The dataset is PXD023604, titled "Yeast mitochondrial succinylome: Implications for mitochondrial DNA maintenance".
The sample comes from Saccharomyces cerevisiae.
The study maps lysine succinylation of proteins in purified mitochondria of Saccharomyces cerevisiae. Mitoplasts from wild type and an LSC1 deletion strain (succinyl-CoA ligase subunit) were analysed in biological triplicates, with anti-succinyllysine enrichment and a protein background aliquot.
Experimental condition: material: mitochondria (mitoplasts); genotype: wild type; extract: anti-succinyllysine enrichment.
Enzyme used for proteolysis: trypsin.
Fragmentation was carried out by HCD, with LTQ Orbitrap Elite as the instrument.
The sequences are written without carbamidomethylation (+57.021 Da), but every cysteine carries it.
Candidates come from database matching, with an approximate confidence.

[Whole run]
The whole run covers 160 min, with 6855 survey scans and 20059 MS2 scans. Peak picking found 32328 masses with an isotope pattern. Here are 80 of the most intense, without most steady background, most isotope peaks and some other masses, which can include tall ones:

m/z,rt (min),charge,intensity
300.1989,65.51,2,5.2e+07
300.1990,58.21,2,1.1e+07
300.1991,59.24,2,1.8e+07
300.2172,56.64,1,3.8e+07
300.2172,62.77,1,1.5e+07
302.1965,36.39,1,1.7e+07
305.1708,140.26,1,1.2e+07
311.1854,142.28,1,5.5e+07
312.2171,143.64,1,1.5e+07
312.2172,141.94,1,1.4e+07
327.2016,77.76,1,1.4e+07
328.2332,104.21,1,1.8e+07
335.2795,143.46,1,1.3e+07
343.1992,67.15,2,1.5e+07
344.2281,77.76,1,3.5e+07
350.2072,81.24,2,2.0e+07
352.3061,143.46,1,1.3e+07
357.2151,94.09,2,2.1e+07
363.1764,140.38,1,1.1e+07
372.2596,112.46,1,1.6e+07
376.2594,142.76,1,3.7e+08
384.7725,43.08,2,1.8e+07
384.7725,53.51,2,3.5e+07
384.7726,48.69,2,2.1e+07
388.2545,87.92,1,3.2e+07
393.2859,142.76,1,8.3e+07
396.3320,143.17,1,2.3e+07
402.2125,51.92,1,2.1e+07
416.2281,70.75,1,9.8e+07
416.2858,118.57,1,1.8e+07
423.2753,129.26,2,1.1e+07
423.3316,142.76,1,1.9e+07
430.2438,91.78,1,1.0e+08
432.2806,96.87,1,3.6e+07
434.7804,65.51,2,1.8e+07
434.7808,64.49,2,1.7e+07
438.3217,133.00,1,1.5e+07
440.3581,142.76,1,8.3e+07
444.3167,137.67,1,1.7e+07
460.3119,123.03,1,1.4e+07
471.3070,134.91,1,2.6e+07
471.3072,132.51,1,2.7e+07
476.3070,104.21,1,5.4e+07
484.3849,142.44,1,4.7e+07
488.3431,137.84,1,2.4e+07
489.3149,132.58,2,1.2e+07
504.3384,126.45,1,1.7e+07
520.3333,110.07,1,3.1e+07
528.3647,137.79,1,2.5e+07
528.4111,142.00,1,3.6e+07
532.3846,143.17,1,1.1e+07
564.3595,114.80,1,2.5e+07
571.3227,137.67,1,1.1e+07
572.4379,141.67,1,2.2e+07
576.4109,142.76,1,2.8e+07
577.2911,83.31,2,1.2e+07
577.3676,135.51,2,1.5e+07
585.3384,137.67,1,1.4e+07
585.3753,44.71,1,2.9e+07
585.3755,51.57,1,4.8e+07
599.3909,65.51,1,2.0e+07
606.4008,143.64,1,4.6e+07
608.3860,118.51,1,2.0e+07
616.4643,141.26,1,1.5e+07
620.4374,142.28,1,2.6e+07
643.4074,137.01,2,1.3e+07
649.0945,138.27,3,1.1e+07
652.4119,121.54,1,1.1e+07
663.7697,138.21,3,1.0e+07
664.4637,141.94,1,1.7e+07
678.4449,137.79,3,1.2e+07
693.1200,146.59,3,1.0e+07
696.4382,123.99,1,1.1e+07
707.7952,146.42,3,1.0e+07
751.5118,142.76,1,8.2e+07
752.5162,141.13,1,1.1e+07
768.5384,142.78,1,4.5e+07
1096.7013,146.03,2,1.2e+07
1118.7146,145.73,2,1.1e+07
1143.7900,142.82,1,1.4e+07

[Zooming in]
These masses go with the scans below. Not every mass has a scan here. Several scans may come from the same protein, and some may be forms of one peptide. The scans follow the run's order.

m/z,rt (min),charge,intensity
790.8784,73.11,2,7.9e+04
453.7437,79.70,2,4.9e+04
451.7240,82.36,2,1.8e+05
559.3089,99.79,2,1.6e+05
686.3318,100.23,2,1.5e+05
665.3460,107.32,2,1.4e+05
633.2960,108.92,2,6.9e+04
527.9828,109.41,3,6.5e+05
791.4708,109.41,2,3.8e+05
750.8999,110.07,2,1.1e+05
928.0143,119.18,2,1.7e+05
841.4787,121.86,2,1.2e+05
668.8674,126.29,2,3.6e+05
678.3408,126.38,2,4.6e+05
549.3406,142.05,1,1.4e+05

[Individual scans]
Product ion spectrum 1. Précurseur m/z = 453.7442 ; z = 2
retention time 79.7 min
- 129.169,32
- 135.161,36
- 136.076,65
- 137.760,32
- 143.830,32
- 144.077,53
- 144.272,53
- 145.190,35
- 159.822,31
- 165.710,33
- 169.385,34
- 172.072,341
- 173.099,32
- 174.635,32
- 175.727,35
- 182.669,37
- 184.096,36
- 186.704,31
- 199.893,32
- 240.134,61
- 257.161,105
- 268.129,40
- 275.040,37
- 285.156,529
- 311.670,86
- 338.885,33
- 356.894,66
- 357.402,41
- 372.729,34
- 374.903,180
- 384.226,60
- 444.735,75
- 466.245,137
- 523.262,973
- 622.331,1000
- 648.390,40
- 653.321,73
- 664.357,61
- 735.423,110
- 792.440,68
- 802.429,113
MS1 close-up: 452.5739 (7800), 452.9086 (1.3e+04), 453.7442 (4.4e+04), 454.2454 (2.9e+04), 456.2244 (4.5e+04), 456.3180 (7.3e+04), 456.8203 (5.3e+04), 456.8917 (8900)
Fragment assignments:
y(4): 466.245
y(5) +G: 523.262
y(6) +V: 622.331
y(6)²⁺: 311.670
y(7) +L: 735.423
y(8) +G: 792.440
b(2) +NG: 172.072
b(3) +L: 285.156
b(4) +V: 384.226
b(3)-NH3: 268.129
a(2): 144.077
a(3): 257.161
precursor-H2O²⁺: 444.735
Likeliest peptide: NGLVGGFSR 99%
Protein: Mitochondrial phosphate carrier protein (MIR1, P23641)

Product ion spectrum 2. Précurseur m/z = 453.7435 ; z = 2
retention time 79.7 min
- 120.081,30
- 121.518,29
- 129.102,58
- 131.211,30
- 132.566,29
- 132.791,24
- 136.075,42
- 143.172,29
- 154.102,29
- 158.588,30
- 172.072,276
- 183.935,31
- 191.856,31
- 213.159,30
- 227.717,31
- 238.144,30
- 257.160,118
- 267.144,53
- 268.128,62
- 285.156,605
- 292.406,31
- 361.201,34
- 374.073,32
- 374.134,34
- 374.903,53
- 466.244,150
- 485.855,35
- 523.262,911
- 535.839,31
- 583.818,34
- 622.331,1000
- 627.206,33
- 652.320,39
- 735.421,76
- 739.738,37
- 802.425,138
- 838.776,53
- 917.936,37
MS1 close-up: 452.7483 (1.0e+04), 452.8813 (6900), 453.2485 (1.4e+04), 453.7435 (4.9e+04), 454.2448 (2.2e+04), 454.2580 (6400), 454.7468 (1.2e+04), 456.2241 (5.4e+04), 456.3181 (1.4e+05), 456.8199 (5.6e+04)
The same precursor as scan 1 and at about the same time. The peaks in common include scan 1's b(2), b(3), y(4), y(5), y(6) and y(7).
Fragment assignments:
y(4): 466.244
y(5) +G: 523.262
y(6) +V: 622.331
y(7) +L: 735.421
b(2) +NG: 172.072
b(3) +L: 285.156
b(3)-H2O: 267.144
b(3)-NH3: 268.128
a(3): 257.160
int. LV: 213.159
imm(F): 120.081
Likeliest peptide: NGLVGGFSR 99%
Protein: Mitochondrial phosphate carrier protein (MIR1, P23641)

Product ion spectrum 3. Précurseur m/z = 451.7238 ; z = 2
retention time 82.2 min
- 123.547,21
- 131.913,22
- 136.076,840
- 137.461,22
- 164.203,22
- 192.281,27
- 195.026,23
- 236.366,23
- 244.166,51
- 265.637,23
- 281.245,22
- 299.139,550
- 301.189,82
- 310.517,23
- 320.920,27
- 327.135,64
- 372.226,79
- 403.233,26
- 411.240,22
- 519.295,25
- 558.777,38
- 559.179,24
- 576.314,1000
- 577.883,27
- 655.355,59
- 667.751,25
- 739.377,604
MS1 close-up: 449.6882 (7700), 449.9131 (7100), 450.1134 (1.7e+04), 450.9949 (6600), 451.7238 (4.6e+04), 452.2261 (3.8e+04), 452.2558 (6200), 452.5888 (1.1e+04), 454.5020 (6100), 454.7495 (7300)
Fragment assignments:
y(2) +PK: 244.166
y(3) +G: 301.189
y(4) +A: 372.226
y(5) +F: 519.295
y(6) +G: 576.314
y(7) +Y: 739.377
b(2) +YY: 327.135
a(2): 299.139
imm(Y): 136.076
Likeliest peptide: YYGFAGPK 99%
Protein: Mitochondrial phosphate carrier protein (MIR1, P23641)

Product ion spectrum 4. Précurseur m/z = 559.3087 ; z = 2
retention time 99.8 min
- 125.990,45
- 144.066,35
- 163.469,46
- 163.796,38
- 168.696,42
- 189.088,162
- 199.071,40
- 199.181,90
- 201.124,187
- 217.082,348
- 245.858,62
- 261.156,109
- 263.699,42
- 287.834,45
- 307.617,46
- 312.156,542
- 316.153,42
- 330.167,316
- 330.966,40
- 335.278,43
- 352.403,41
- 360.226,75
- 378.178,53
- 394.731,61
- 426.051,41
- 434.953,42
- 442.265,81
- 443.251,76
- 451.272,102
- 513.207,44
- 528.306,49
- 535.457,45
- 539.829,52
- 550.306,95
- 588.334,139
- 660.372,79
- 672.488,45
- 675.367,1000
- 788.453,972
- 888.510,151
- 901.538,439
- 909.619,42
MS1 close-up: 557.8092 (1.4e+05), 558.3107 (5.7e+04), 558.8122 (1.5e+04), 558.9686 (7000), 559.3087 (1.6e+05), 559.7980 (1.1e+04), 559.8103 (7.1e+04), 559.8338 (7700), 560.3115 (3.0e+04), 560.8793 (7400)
Fragment assignments:
y(2) +NK: 261.156
y(3) +V: 360.226
y(4) +K[Succinyl]: 588.334
y(5) +S: 675.367
y(6) +L: 788.453
y(6)²⁺: 394.731
y(7) +L: 901.538
y(7)²⁺: 451.272
b(2) +DT: 217.082
b(3) +L: 330.167
b(4) +L: 443.251
y(7)-H2O²⁺: 442.265
b(2)-H2O: 199.071
b(3)-H2O: 312.156
a(2): 189.088
precursor-H2O²⁺: 550.306
int. LS: 201.124
int. SK[Succinyl]: 316.153
int. LSK[Succinyl]V: 528.306
Likeliest peptide: DTLLSK[Succinyl]VNK 85%
Protein: Mitochondrial phosphate carrier protein (MIR1, P23641)

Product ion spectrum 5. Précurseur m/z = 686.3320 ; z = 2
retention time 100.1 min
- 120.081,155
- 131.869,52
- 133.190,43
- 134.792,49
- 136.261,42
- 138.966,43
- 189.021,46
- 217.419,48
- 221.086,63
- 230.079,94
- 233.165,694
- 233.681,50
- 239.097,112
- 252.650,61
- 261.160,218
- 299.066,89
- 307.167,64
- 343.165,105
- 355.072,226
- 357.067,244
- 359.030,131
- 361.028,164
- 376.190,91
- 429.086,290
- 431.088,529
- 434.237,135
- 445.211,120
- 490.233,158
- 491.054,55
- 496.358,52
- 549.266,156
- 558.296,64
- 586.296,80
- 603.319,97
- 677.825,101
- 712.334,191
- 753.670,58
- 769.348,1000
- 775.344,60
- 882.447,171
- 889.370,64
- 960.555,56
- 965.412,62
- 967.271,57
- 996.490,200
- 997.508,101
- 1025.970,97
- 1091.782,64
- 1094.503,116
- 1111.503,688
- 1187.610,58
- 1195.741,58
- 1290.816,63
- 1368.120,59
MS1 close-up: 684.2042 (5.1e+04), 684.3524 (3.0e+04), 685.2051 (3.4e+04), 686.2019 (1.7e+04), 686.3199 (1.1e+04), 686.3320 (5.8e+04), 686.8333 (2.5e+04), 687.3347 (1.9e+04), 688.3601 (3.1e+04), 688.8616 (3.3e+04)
Fragment assignments:
y(4): 434.237
y(5) +D: 549.266
y(6) +Y: 712.334
y(7) +G: 769.348
y(8) +L: 882.447
y(9) +N: 996.490
y(10) +D: 1111.503
b(2) +FI: 261.160
b(3) +D: 376.190
b(4) +N: 490.233
b(5) +L: 603.319
y(10)-NH3: 1094.503
b(5)-NH3: 586.296
a(2): 233.165
precursor-NH3²⁺: 677.825
int. DN: 230.079
int. IDN: 343.165
imm(F): 120.081
Likeliest peptide: FIDNLGYDTASR 99%
Protein: Mitochondrial phosphate carrier protein (MIR1, P23641)

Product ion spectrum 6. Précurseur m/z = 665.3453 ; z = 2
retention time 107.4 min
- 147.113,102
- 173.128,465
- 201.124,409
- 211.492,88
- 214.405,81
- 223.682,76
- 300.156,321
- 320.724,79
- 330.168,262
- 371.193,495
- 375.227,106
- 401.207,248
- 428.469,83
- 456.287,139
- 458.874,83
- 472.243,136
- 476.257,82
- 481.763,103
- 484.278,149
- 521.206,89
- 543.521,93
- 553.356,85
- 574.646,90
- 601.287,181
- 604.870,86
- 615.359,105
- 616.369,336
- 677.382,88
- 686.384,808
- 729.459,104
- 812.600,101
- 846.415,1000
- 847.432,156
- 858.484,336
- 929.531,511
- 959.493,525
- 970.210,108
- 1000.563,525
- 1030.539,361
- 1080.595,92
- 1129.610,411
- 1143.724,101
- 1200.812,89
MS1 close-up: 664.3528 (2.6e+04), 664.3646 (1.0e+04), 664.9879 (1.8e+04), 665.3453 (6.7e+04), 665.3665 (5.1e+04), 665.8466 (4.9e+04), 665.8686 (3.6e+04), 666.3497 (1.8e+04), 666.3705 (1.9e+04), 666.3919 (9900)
Fragment assignments:
y(6): 686.384
y(7) +C: 846.415
y(8) +L: 959.493
y(9) +A: 1030.539
b(3) +ADI: 300.156
b(4) +A: 371.193
b(5) +L: 484.278
Likeliest peptide: ADIALCPLEATR 85%
Protein: Mitochondrial phosphate carrier protein (MIR1, P23641)

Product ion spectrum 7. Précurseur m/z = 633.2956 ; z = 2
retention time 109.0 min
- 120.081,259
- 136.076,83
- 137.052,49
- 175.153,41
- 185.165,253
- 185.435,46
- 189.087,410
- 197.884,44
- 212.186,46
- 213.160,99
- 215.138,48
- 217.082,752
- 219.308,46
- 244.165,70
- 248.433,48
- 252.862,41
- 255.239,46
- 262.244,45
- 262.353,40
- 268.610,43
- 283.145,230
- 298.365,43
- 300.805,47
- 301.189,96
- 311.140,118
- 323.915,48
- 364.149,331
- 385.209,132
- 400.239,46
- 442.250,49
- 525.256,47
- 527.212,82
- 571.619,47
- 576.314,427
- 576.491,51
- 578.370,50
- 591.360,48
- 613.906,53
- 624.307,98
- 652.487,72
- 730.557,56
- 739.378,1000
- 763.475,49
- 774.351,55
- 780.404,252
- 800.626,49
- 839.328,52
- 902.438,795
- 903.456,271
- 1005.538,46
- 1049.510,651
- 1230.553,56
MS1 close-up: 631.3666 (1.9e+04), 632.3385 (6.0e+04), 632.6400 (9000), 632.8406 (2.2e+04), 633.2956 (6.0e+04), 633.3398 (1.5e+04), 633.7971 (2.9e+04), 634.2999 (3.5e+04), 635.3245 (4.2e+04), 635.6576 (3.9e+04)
Against scan 3, the neutral mass is about 363.14 Da heavier. Recurring here: that scan's y(2), y(3), y(6) and y(7).
Fragment assignments:
y(2) +PK: 244.165
y(3) +G: 301.189
y(6) +GFA: 576.314
y(7) +Y: 739.378
y(8) +Y: 902.438
y(9) +F: 1049.510
y(9)²⁺: 525.256
b(2) +SE: 217.082
b(3) +F: 364.149
b(4) +Y: 527.212
a(2): 189.087
int. FY-CO: 283.145
int. FY: 311.140
imm(F): 120.081
imm(Y): 136.076
Likeliest peptide: SEFYYGFAGPK 99%
Protein: Mitochondrial phosphate carrier protein (MIR1, P23641)

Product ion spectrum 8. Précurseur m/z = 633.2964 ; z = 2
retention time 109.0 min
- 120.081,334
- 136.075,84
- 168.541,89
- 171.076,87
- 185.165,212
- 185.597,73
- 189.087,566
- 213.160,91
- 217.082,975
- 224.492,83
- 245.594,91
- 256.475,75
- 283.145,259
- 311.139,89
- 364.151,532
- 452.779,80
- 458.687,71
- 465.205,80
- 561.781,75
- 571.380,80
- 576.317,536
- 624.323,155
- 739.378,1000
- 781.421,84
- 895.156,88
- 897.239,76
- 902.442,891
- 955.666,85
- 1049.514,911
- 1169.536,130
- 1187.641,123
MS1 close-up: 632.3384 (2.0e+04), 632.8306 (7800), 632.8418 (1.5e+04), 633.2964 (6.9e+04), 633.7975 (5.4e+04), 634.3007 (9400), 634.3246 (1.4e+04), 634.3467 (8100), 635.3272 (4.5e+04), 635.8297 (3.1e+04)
Same precursor as scan 7 and at about the same time. Shared peaks include scan 7's b(2), b(3), y(6), y(7), y(8) and y(9).
Fragment assignments:
y(6): 576.317
y(7) +Y: 739.378
y(8) +Y: 902.442
y(9) +F: 1049.514
b(2) +SE: 217.082
b(3) +F: 364.151
a(2): 189.087
int. FY-CO: 283.145
int. FY: 311.139
imm(F): 120.081
imm(Y): 136.075
Likeliest peptide: SEFYYGFAGPK 85%
Protein: Mitochondrial phosphate carrier protein (MIR1, P23641)

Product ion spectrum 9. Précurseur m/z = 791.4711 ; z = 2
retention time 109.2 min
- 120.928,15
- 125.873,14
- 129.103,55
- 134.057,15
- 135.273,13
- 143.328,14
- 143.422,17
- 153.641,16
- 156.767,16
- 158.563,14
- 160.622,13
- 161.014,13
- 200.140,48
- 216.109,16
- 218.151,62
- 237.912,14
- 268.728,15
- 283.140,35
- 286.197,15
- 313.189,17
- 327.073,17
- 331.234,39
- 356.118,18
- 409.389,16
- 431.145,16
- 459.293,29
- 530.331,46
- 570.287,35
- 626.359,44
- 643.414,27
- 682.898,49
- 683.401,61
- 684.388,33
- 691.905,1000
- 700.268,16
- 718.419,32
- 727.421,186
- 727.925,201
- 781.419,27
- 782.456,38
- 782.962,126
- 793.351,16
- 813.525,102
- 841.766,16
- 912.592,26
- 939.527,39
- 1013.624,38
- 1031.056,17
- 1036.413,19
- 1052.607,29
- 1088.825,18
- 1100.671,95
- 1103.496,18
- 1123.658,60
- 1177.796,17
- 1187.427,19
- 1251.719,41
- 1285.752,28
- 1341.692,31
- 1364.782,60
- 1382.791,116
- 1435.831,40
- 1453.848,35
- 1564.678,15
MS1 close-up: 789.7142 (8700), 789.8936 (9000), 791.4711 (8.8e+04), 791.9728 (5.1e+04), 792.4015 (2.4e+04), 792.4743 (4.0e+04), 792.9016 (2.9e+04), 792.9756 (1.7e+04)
Fragment assignments:
y(2) +AK: 218.151
y(3) +L: 331.234
y(4) +Q: 459.293
y(5) +A: 530.331
y(6) +L: 643.414
y(8) +GL: 813.525
y(9) +V: 912.592
y(10) +T: 1013.624
y(11) +S: 1100.671
y(13) +GQ: 1285.752
y(14) +P: 1382.791
y(14)²⁺: 691.905
y(15) +A: 1453.848
y(15)²⁺: 727.421
b(2) +KA: 200.140
b(10): 939.527
b(11) +L: 1052.607
b(12) +A: 1123.658
b(13) +Q: 1251.719
b(13)²⁺: 626.359
b(14) +L: 1364.782
b(14)²⁺: 682.898
b(15) +A: 1435.831
b(15)²⁺: 718.419
y(1)-H2O: 129.103
y(14)-NH3²⁺: 683.401
precursor-H2O²⁺: 782.456
precursor-NH3²⁺: 782.962
int. PGQ: 283.140
int. LAQ: 313.189
int. PGQSTV: 570.287
y(15)²⁺ 13C: 727.925
Likeliest peptide: KAPGQSTVGLLAQLAK 99%
Protein: Mitochondrial phosphate carrier protein (MIR1, P23641)

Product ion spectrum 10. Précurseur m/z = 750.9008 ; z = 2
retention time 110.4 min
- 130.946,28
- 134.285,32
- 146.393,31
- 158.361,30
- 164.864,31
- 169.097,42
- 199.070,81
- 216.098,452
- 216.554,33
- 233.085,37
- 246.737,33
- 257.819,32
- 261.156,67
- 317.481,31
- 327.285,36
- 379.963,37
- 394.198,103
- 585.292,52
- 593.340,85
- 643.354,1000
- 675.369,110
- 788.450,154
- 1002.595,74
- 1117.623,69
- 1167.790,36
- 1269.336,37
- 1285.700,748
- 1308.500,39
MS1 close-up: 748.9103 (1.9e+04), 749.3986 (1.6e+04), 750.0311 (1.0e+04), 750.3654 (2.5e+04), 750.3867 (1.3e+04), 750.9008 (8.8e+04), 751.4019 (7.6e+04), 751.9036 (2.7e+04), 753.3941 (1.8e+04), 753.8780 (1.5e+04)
Relative to scan 4, the neutral mass is about 383.18 Da heavier. Shared peaks include that scan's y(2), y(5) and y(6).
Fragment assignments:
y(2) +NK: 261.156
y(5) +SK[Succinyl]V: 675.369
y(6) +L: 788.450
y(11): 1285.700
y(11)²⁺: 643.354
b(2) +SQ: 216.098
b(2)-NH3: 199.070
int. PA: 169.097
Likeliest peptide: SQPADTLLSK[Succinyl]VNK 85%
Protein: Mitochondrial phosphate carrier protein (MIR1, P23641)

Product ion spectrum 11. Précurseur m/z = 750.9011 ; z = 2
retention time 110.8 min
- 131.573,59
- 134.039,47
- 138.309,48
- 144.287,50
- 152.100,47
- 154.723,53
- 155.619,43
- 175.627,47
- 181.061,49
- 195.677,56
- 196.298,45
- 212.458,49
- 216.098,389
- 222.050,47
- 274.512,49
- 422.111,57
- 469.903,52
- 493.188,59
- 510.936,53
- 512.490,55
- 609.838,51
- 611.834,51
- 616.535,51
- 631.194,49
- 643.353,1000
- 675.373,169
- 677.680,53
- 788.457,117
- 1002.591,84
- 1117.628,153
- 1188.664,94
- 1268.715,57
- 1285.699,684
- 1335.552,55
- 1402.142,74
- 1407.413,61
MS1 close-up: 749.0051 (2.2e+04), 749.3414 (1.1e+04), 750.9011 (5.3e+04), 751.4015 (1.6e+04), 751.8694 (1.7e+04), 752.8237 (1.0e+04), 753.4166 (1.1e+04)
Same precursor as scan 10 and at about the same time. Shared peaks include that scan's b(2), y(5), y(6), y(11) and y(11)²⁺.
Fragment assignments:
y(5): 675.373
y(6) +L: 788.457
y(8) +TL: 1002.591
y(9) +D: 1117.628
y(10) +A: 1188.664
y(11) +P: 1285.699
y(11)²⁺: 643.353
b(2) +SQ: 216.098
b(11)-H2O²⁺: 611.834
Likeliest peptide: SQPADTLLSK[Succinyl]VNK 70% or SQPADTLLSKVNK[Succinyl] 15%
The peaks do not settle the modification site.
Protein: Mitochondrial phosphate carrier protein (MIR1, P23641)

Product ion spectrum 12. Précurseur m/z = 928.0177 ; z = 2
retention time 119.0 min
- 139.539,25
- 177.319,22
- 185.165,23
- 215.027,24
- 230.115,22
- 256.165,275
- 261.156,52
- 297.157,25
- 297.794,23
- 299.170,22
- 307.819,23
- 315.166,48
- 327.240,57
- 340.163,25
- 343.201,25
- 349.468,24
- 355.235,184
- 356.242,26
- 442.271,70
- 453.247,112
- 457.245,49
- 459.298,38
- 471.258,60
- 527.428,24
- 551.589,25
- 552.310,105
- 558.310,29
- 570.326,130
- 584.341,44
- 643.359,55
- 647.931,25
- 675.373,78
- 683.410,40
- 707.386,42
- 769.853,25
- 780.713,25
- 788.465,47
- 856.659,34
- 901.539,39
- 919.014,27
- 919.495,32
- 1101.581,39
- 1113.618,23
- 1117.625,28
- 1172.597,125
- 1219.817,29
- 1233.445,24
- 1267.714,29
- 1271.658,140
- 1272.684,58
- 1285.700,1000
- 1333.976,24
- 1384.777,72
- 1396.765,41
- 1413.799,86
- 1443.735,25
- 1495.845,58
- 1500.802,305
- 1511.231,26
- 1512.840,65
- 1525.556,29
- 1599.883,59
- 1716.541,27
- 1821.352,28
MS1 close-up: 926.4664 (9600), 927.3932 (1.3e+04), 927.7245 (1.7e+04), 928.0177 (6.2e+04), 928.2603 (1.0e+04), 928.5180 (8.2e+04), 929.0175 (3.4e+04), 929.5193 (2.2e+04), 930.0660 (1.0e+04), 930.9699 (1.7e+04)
Compared with scan 10, the neutral mass is about 354.23 Da heavier. The peaks in common include scan 10's y(2), y(5), y(6), y(11) and y(11)²⁺. Shifted by that mass: scan 10's b(2) to 570.326 (b(6) here).
Fragment assignments:
y(2) +NK: 261.156
y(5) +SK[Succinyl]V: 675.373
y(6) +L: 788.465
y(7) +L: 901.539
y(9) +DT: 1117.625
y(11) +PA: 1285.700
y(11)²⁺: 643.359
y(12)²⁺ +Q: 707.386
y(13) +S: 1500.802
y(14) +V: 1599.883
b(3) +AAI: 256.165
b(4) +V: 355.235
b(5) +S: 442.271
b(6) +Q: 570.326
b(13): 1267.714
y(3)-NH3: 343.201
y(12)-NH3: 1396.765
b(6)-H2O: 552.310
a(4): 327.240
precursor-H2O²⁺: 919.014
precursor-NH3²⁺: 919.495
int. QPA: 297.157
int. VSQ: 315.166
Likeliest peptide: AAIVSQPADTLLSK[Succinyl]VNK 90%
Protein: Mitochondrial phosphate carrier protein (MIR1, P23641)

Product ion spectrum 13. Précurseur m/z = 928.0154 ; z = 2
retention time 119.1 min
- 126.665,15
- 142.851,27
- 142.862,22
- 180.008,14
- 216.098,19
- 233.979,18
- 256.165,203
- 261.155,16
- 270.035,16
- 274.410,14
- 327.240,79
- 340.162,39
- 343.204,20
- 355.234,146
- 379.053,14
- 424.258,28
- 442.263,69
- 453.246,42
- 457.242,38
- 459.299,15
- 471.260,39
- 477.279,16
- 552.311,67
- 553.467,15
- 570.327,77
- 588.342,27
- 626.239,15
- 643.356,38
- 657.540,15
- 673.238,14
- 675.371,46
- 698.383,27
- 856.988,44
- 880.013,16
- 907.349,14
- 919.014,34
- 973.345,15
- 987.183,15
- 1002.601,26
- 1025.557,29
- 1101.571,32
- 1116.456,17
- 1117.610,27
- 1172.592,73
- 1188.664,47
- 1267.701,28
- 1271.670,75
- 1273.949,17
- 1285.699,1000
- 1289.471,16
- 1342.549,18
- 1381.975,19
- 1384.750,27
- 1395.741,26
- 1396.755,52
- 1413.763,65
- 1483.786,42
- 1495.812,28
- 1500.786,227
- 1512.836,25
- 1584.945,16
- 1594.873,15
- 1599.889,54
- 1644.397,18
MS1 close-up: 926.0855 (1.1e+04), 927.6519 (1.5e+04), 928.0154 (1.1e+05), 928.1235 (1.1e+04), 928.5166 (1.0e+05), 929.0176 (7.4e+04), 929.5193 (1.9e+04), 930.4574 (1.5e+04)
The same precursor as scan 12 and at about the same time. Recurring here: that scan's b(13), y(2), y(5), y(9), y(11), y(11)²⁺, y(13) and y(14).
Fragment assignments:
y(2) +NK: 261.155
y(4) +K[Succinyl]V: 588.342
y(5) +S: 675.371
y(8) +TLL: 1002.601
y(9) +D: 1117.610
y(10) +A: 1188.664
y(11) +P: 1285.699
y(11)²⁺: 643.356
y(12) +Q: 1413.763
y(13) +S: 1500.786
y(14) +V: 1599.889
y(15)²⁺ +I: 856.988
b(3) +AAI: 256.165
b(4) +V: 355.234
b(5) +S: 442.263
b(6) +Q: 570.327
b(13): 1267.701
b(14) +K[Succinyl]: 1495.812
b(15) +V: 1594.873
y(3)-NH3: 343.204
y(12)-H2O: 1395.741
y(12)-NH3: 1396.755
y(12)-H2O²⁺: 698.383
y(13)-NH3: 1483.786
b(5)-H2O: 424.258
b(6)-H2O: 552.311
a(4): 327.240
precursor-H2O²⁺: 919.014
int. SQ: 216.098
Likeliest peptide: AAIVSQPADTLLSK[Succinyl]VNK 90%
Protein: Mitochondrial phosphate carrier protein (MIR1, P23641)

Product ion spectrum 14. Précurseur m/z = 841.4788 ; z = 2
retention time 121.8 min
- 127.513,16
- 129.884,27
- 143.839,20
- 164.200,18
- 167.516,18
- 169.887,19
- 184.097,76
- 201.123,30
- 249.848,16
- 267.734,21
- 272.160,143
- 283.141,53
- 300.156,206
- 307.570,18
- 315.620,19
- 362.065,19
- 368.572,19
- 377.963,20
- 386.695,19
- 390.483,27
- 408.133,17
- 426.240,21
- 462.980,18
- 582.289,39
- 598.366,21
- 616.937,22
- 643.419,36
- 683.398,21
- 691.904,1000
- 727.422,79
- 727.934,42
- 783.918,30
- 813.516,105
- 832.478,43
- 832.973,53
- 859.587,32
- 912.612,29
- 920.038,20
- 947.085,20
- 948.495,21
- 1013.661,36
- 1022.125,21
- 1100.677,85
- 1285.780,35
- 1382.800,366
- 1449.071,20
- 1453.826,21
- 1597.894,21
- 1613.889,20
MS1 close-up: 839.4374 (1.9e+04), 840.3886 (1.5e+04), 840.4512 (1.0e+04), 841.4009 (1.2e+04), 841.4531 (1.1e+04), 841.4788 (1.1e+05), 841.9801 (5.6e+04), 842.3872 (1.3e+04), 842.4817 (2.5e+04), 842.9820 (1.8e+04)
Relative to scan 9, this peptide measures about 100.02 Da heavier. The peaks in common include scan 9's y(6), y(8), y(11), y(14), y(14)²⁺, y(15) and y(15)²⁺. Moved by the same mass: that scan's b(2) to 300.156.
Fragment assignments:
y(6): 643.419
y(8) +GL: 813.516
y(11) +STV: 1100.677
y(14) +PGQ: 1382.800
y(14)²⁺: 691.904
y(15) +A: 1453.826
y(15)²⁺: 727.422
b(2) +K[Succinyl]A: 300.156
b(5) +PGQ: 582.289
a(1): 201.123
a(2): 272.160
precursor-H2O²⁺: 832.478
precursor-NH3²⁺: 832.973
int. PGQ: 283.141
Likeliest peptide: K[Succinyl]APGQSTVGLLAQLAK 90%
Protein: Mitochondrial phosphate carrier protein (MIR1, P23641)

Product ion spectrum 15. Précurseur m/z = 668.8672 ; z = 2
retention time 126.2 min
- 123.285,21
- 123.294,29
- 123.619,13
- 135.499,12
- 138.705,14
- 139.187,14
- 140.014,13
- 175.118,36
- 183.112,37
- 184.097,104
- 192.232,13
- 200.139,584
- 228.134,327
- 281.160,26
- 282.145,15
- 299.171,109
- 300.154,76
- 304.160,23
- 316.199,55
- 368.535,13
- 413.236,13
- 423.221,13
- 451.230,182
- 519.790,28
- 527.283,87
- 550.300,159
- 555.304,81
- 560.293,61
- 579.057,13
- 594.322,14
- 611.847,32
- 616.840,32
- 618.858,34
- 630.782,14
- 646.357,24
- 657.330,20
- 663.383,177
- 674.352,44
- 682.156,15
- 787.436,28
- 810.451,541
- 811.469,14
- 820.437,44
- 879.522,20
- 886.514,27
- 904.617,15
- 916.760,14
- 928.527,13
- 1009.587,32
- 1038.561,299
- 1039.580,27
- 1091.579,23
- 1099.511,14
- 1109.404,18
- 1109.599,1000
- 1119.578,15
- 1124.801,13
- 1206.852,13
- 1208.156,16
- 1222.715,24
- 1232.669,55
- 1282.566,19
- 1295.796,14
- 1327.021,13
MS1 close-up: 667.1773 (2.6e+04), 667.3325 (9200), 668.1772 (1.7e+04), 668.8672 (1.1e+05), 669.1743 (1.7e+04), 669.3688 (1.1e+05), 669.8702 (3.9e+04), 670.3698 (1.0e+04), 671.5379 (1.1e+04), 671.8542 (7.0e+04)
Fragment assignments:
y(1) +R: 175.118
y(2) +E: 304.160
y(3) +F: 451.230
y(4) +V: 550.300
y(5) +L: 663.383
y(6) +F: 810.451
y(7) +K[Succinyl]: 1038.561
y(7)²⁺: 519.790
y(8) +A: 1109.599
y(8)²⁺: 555.304
y(9)²⁺ +I: 611.847
b(2) +NI: 228.134
b(3) +A: 299.171
b(4) +K[Succinyl]: 527.283
b(5) +F: 674.352
b(6) +L: 787.436
y(5)-NH3: 646.357
b(3)-H2O: 281.160
b(3)-NH3: 282.145
b(5)-NH3: 657.330
a(2): 200.139
int. AK[Succinyl]: 300.154
int. IAK[Succinyl]: 413.236
Likeliest peptide: NIAK[Succinyl]FLVFER 90%
Protein: Mitochondrial phosphate carrier protein (MIR1, P23641)

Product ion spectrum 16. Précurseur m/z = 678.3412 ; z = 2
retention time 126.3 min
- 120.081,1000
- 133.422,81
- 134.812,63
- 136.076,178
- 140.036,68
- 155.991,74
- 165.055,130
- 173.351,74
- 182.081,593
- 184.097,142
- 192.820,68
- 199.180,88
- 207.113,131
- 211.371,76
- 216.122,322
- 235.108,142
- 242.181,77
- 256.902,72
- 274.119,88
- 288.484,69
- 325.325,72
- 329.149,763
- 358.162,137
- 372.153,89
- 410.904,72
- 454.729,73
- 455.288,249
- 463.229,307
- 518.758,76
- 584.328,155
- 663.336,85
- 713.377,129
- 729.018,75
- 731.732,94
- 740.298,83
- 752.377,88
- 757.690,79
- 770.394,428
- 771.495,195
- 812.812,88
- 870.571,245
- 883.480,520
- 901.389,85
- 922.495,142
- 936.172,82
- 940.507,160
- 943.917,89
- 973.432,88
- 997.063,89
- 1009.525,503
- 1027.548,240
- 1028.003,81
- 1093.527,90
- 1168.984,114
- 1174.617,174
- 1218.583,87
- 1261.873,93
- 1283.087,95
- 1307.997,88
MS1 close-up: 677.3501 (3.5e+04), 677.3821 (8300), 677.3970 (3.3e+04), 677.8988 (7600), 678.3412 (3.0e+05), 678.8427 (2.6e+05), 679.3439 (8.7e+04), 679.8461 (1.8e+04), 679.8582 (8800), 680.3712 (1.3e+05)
Fragment assignments:
y(1) +Y: 182.081
y(2) +F: 329.149
y(8): 901.389
b(3) +ILK[Succinyl]: 455.288
b(4) +E: 584.328
b(5) +E: 713.377
b(6) +G: 770.394
b(7) +I: 883.480
b(8) +G: 940.507
b(9) +S: 1027.548
b(10) +F: 1174.617
b(6)-H2O: 752.377
b(8)-H2O: 922.495
b(9)-H2O: 1009.525
a(2): 199.180
int. SF-CO: 207.113
int. SF: 235.108
int. K[Succinyl]E: 358.162
imm(F): 120.081
imm(Y): 136.076
Likeliest peptide: ILK[Succinyl]EEGIGSFY 90%
Protein: Mitochondrial phosphate carrier protein (MIR1, P23641)

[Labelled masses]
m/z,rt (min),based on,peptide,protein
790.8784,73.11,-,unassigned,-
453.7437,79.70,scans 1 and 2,NGLVGGFSR,MIR1
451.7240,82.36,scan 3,YYGFAGPK,MIR1
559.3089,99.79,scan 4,DTLLSK[Succinyl]VNK,MIR1
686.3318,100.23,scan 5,FIDNLGYDTASR,MIR1
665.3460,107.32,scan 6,ADIALCPLEATR,MIR1
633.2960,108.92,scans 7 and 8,SEFYYGFAGPK,MIR1
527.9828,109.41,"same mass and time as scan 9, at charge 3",KAPGQSTVGLLAQLAK,MIR1
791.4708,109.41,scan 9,KAPGQSTVGLLAQLAK,MIR1
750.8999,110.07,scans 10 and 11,SQPADTLLSK[Succinyl]VNK,MIR1
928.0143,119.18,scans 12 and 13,AAIVSQPADTLLSK[Succinyl]VNK,MIR1
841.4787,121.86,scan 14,K[Succinyl]APGQSTVGLLAQLAK,MIR1
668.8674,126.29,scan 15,NIAK[Succinyl]FLVFER,MIR1
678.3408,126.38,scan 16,ILK[Succinyl]EEGIGSFY,MIR1
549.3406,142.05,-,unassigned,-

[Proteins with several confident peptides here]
- Scans 1, 2, 3, 4, 5, 6, 7, 8, 9, 10, 11, 12, 13, 14, 15 and 16: 11 peptides of Mitochondrial phosphate carrier protein (MIR1, P23641). These scans cover residues 101-112, 129-140, 151-170, 184-193, 195-205, 228-244 and 247-262 of its 311 residues.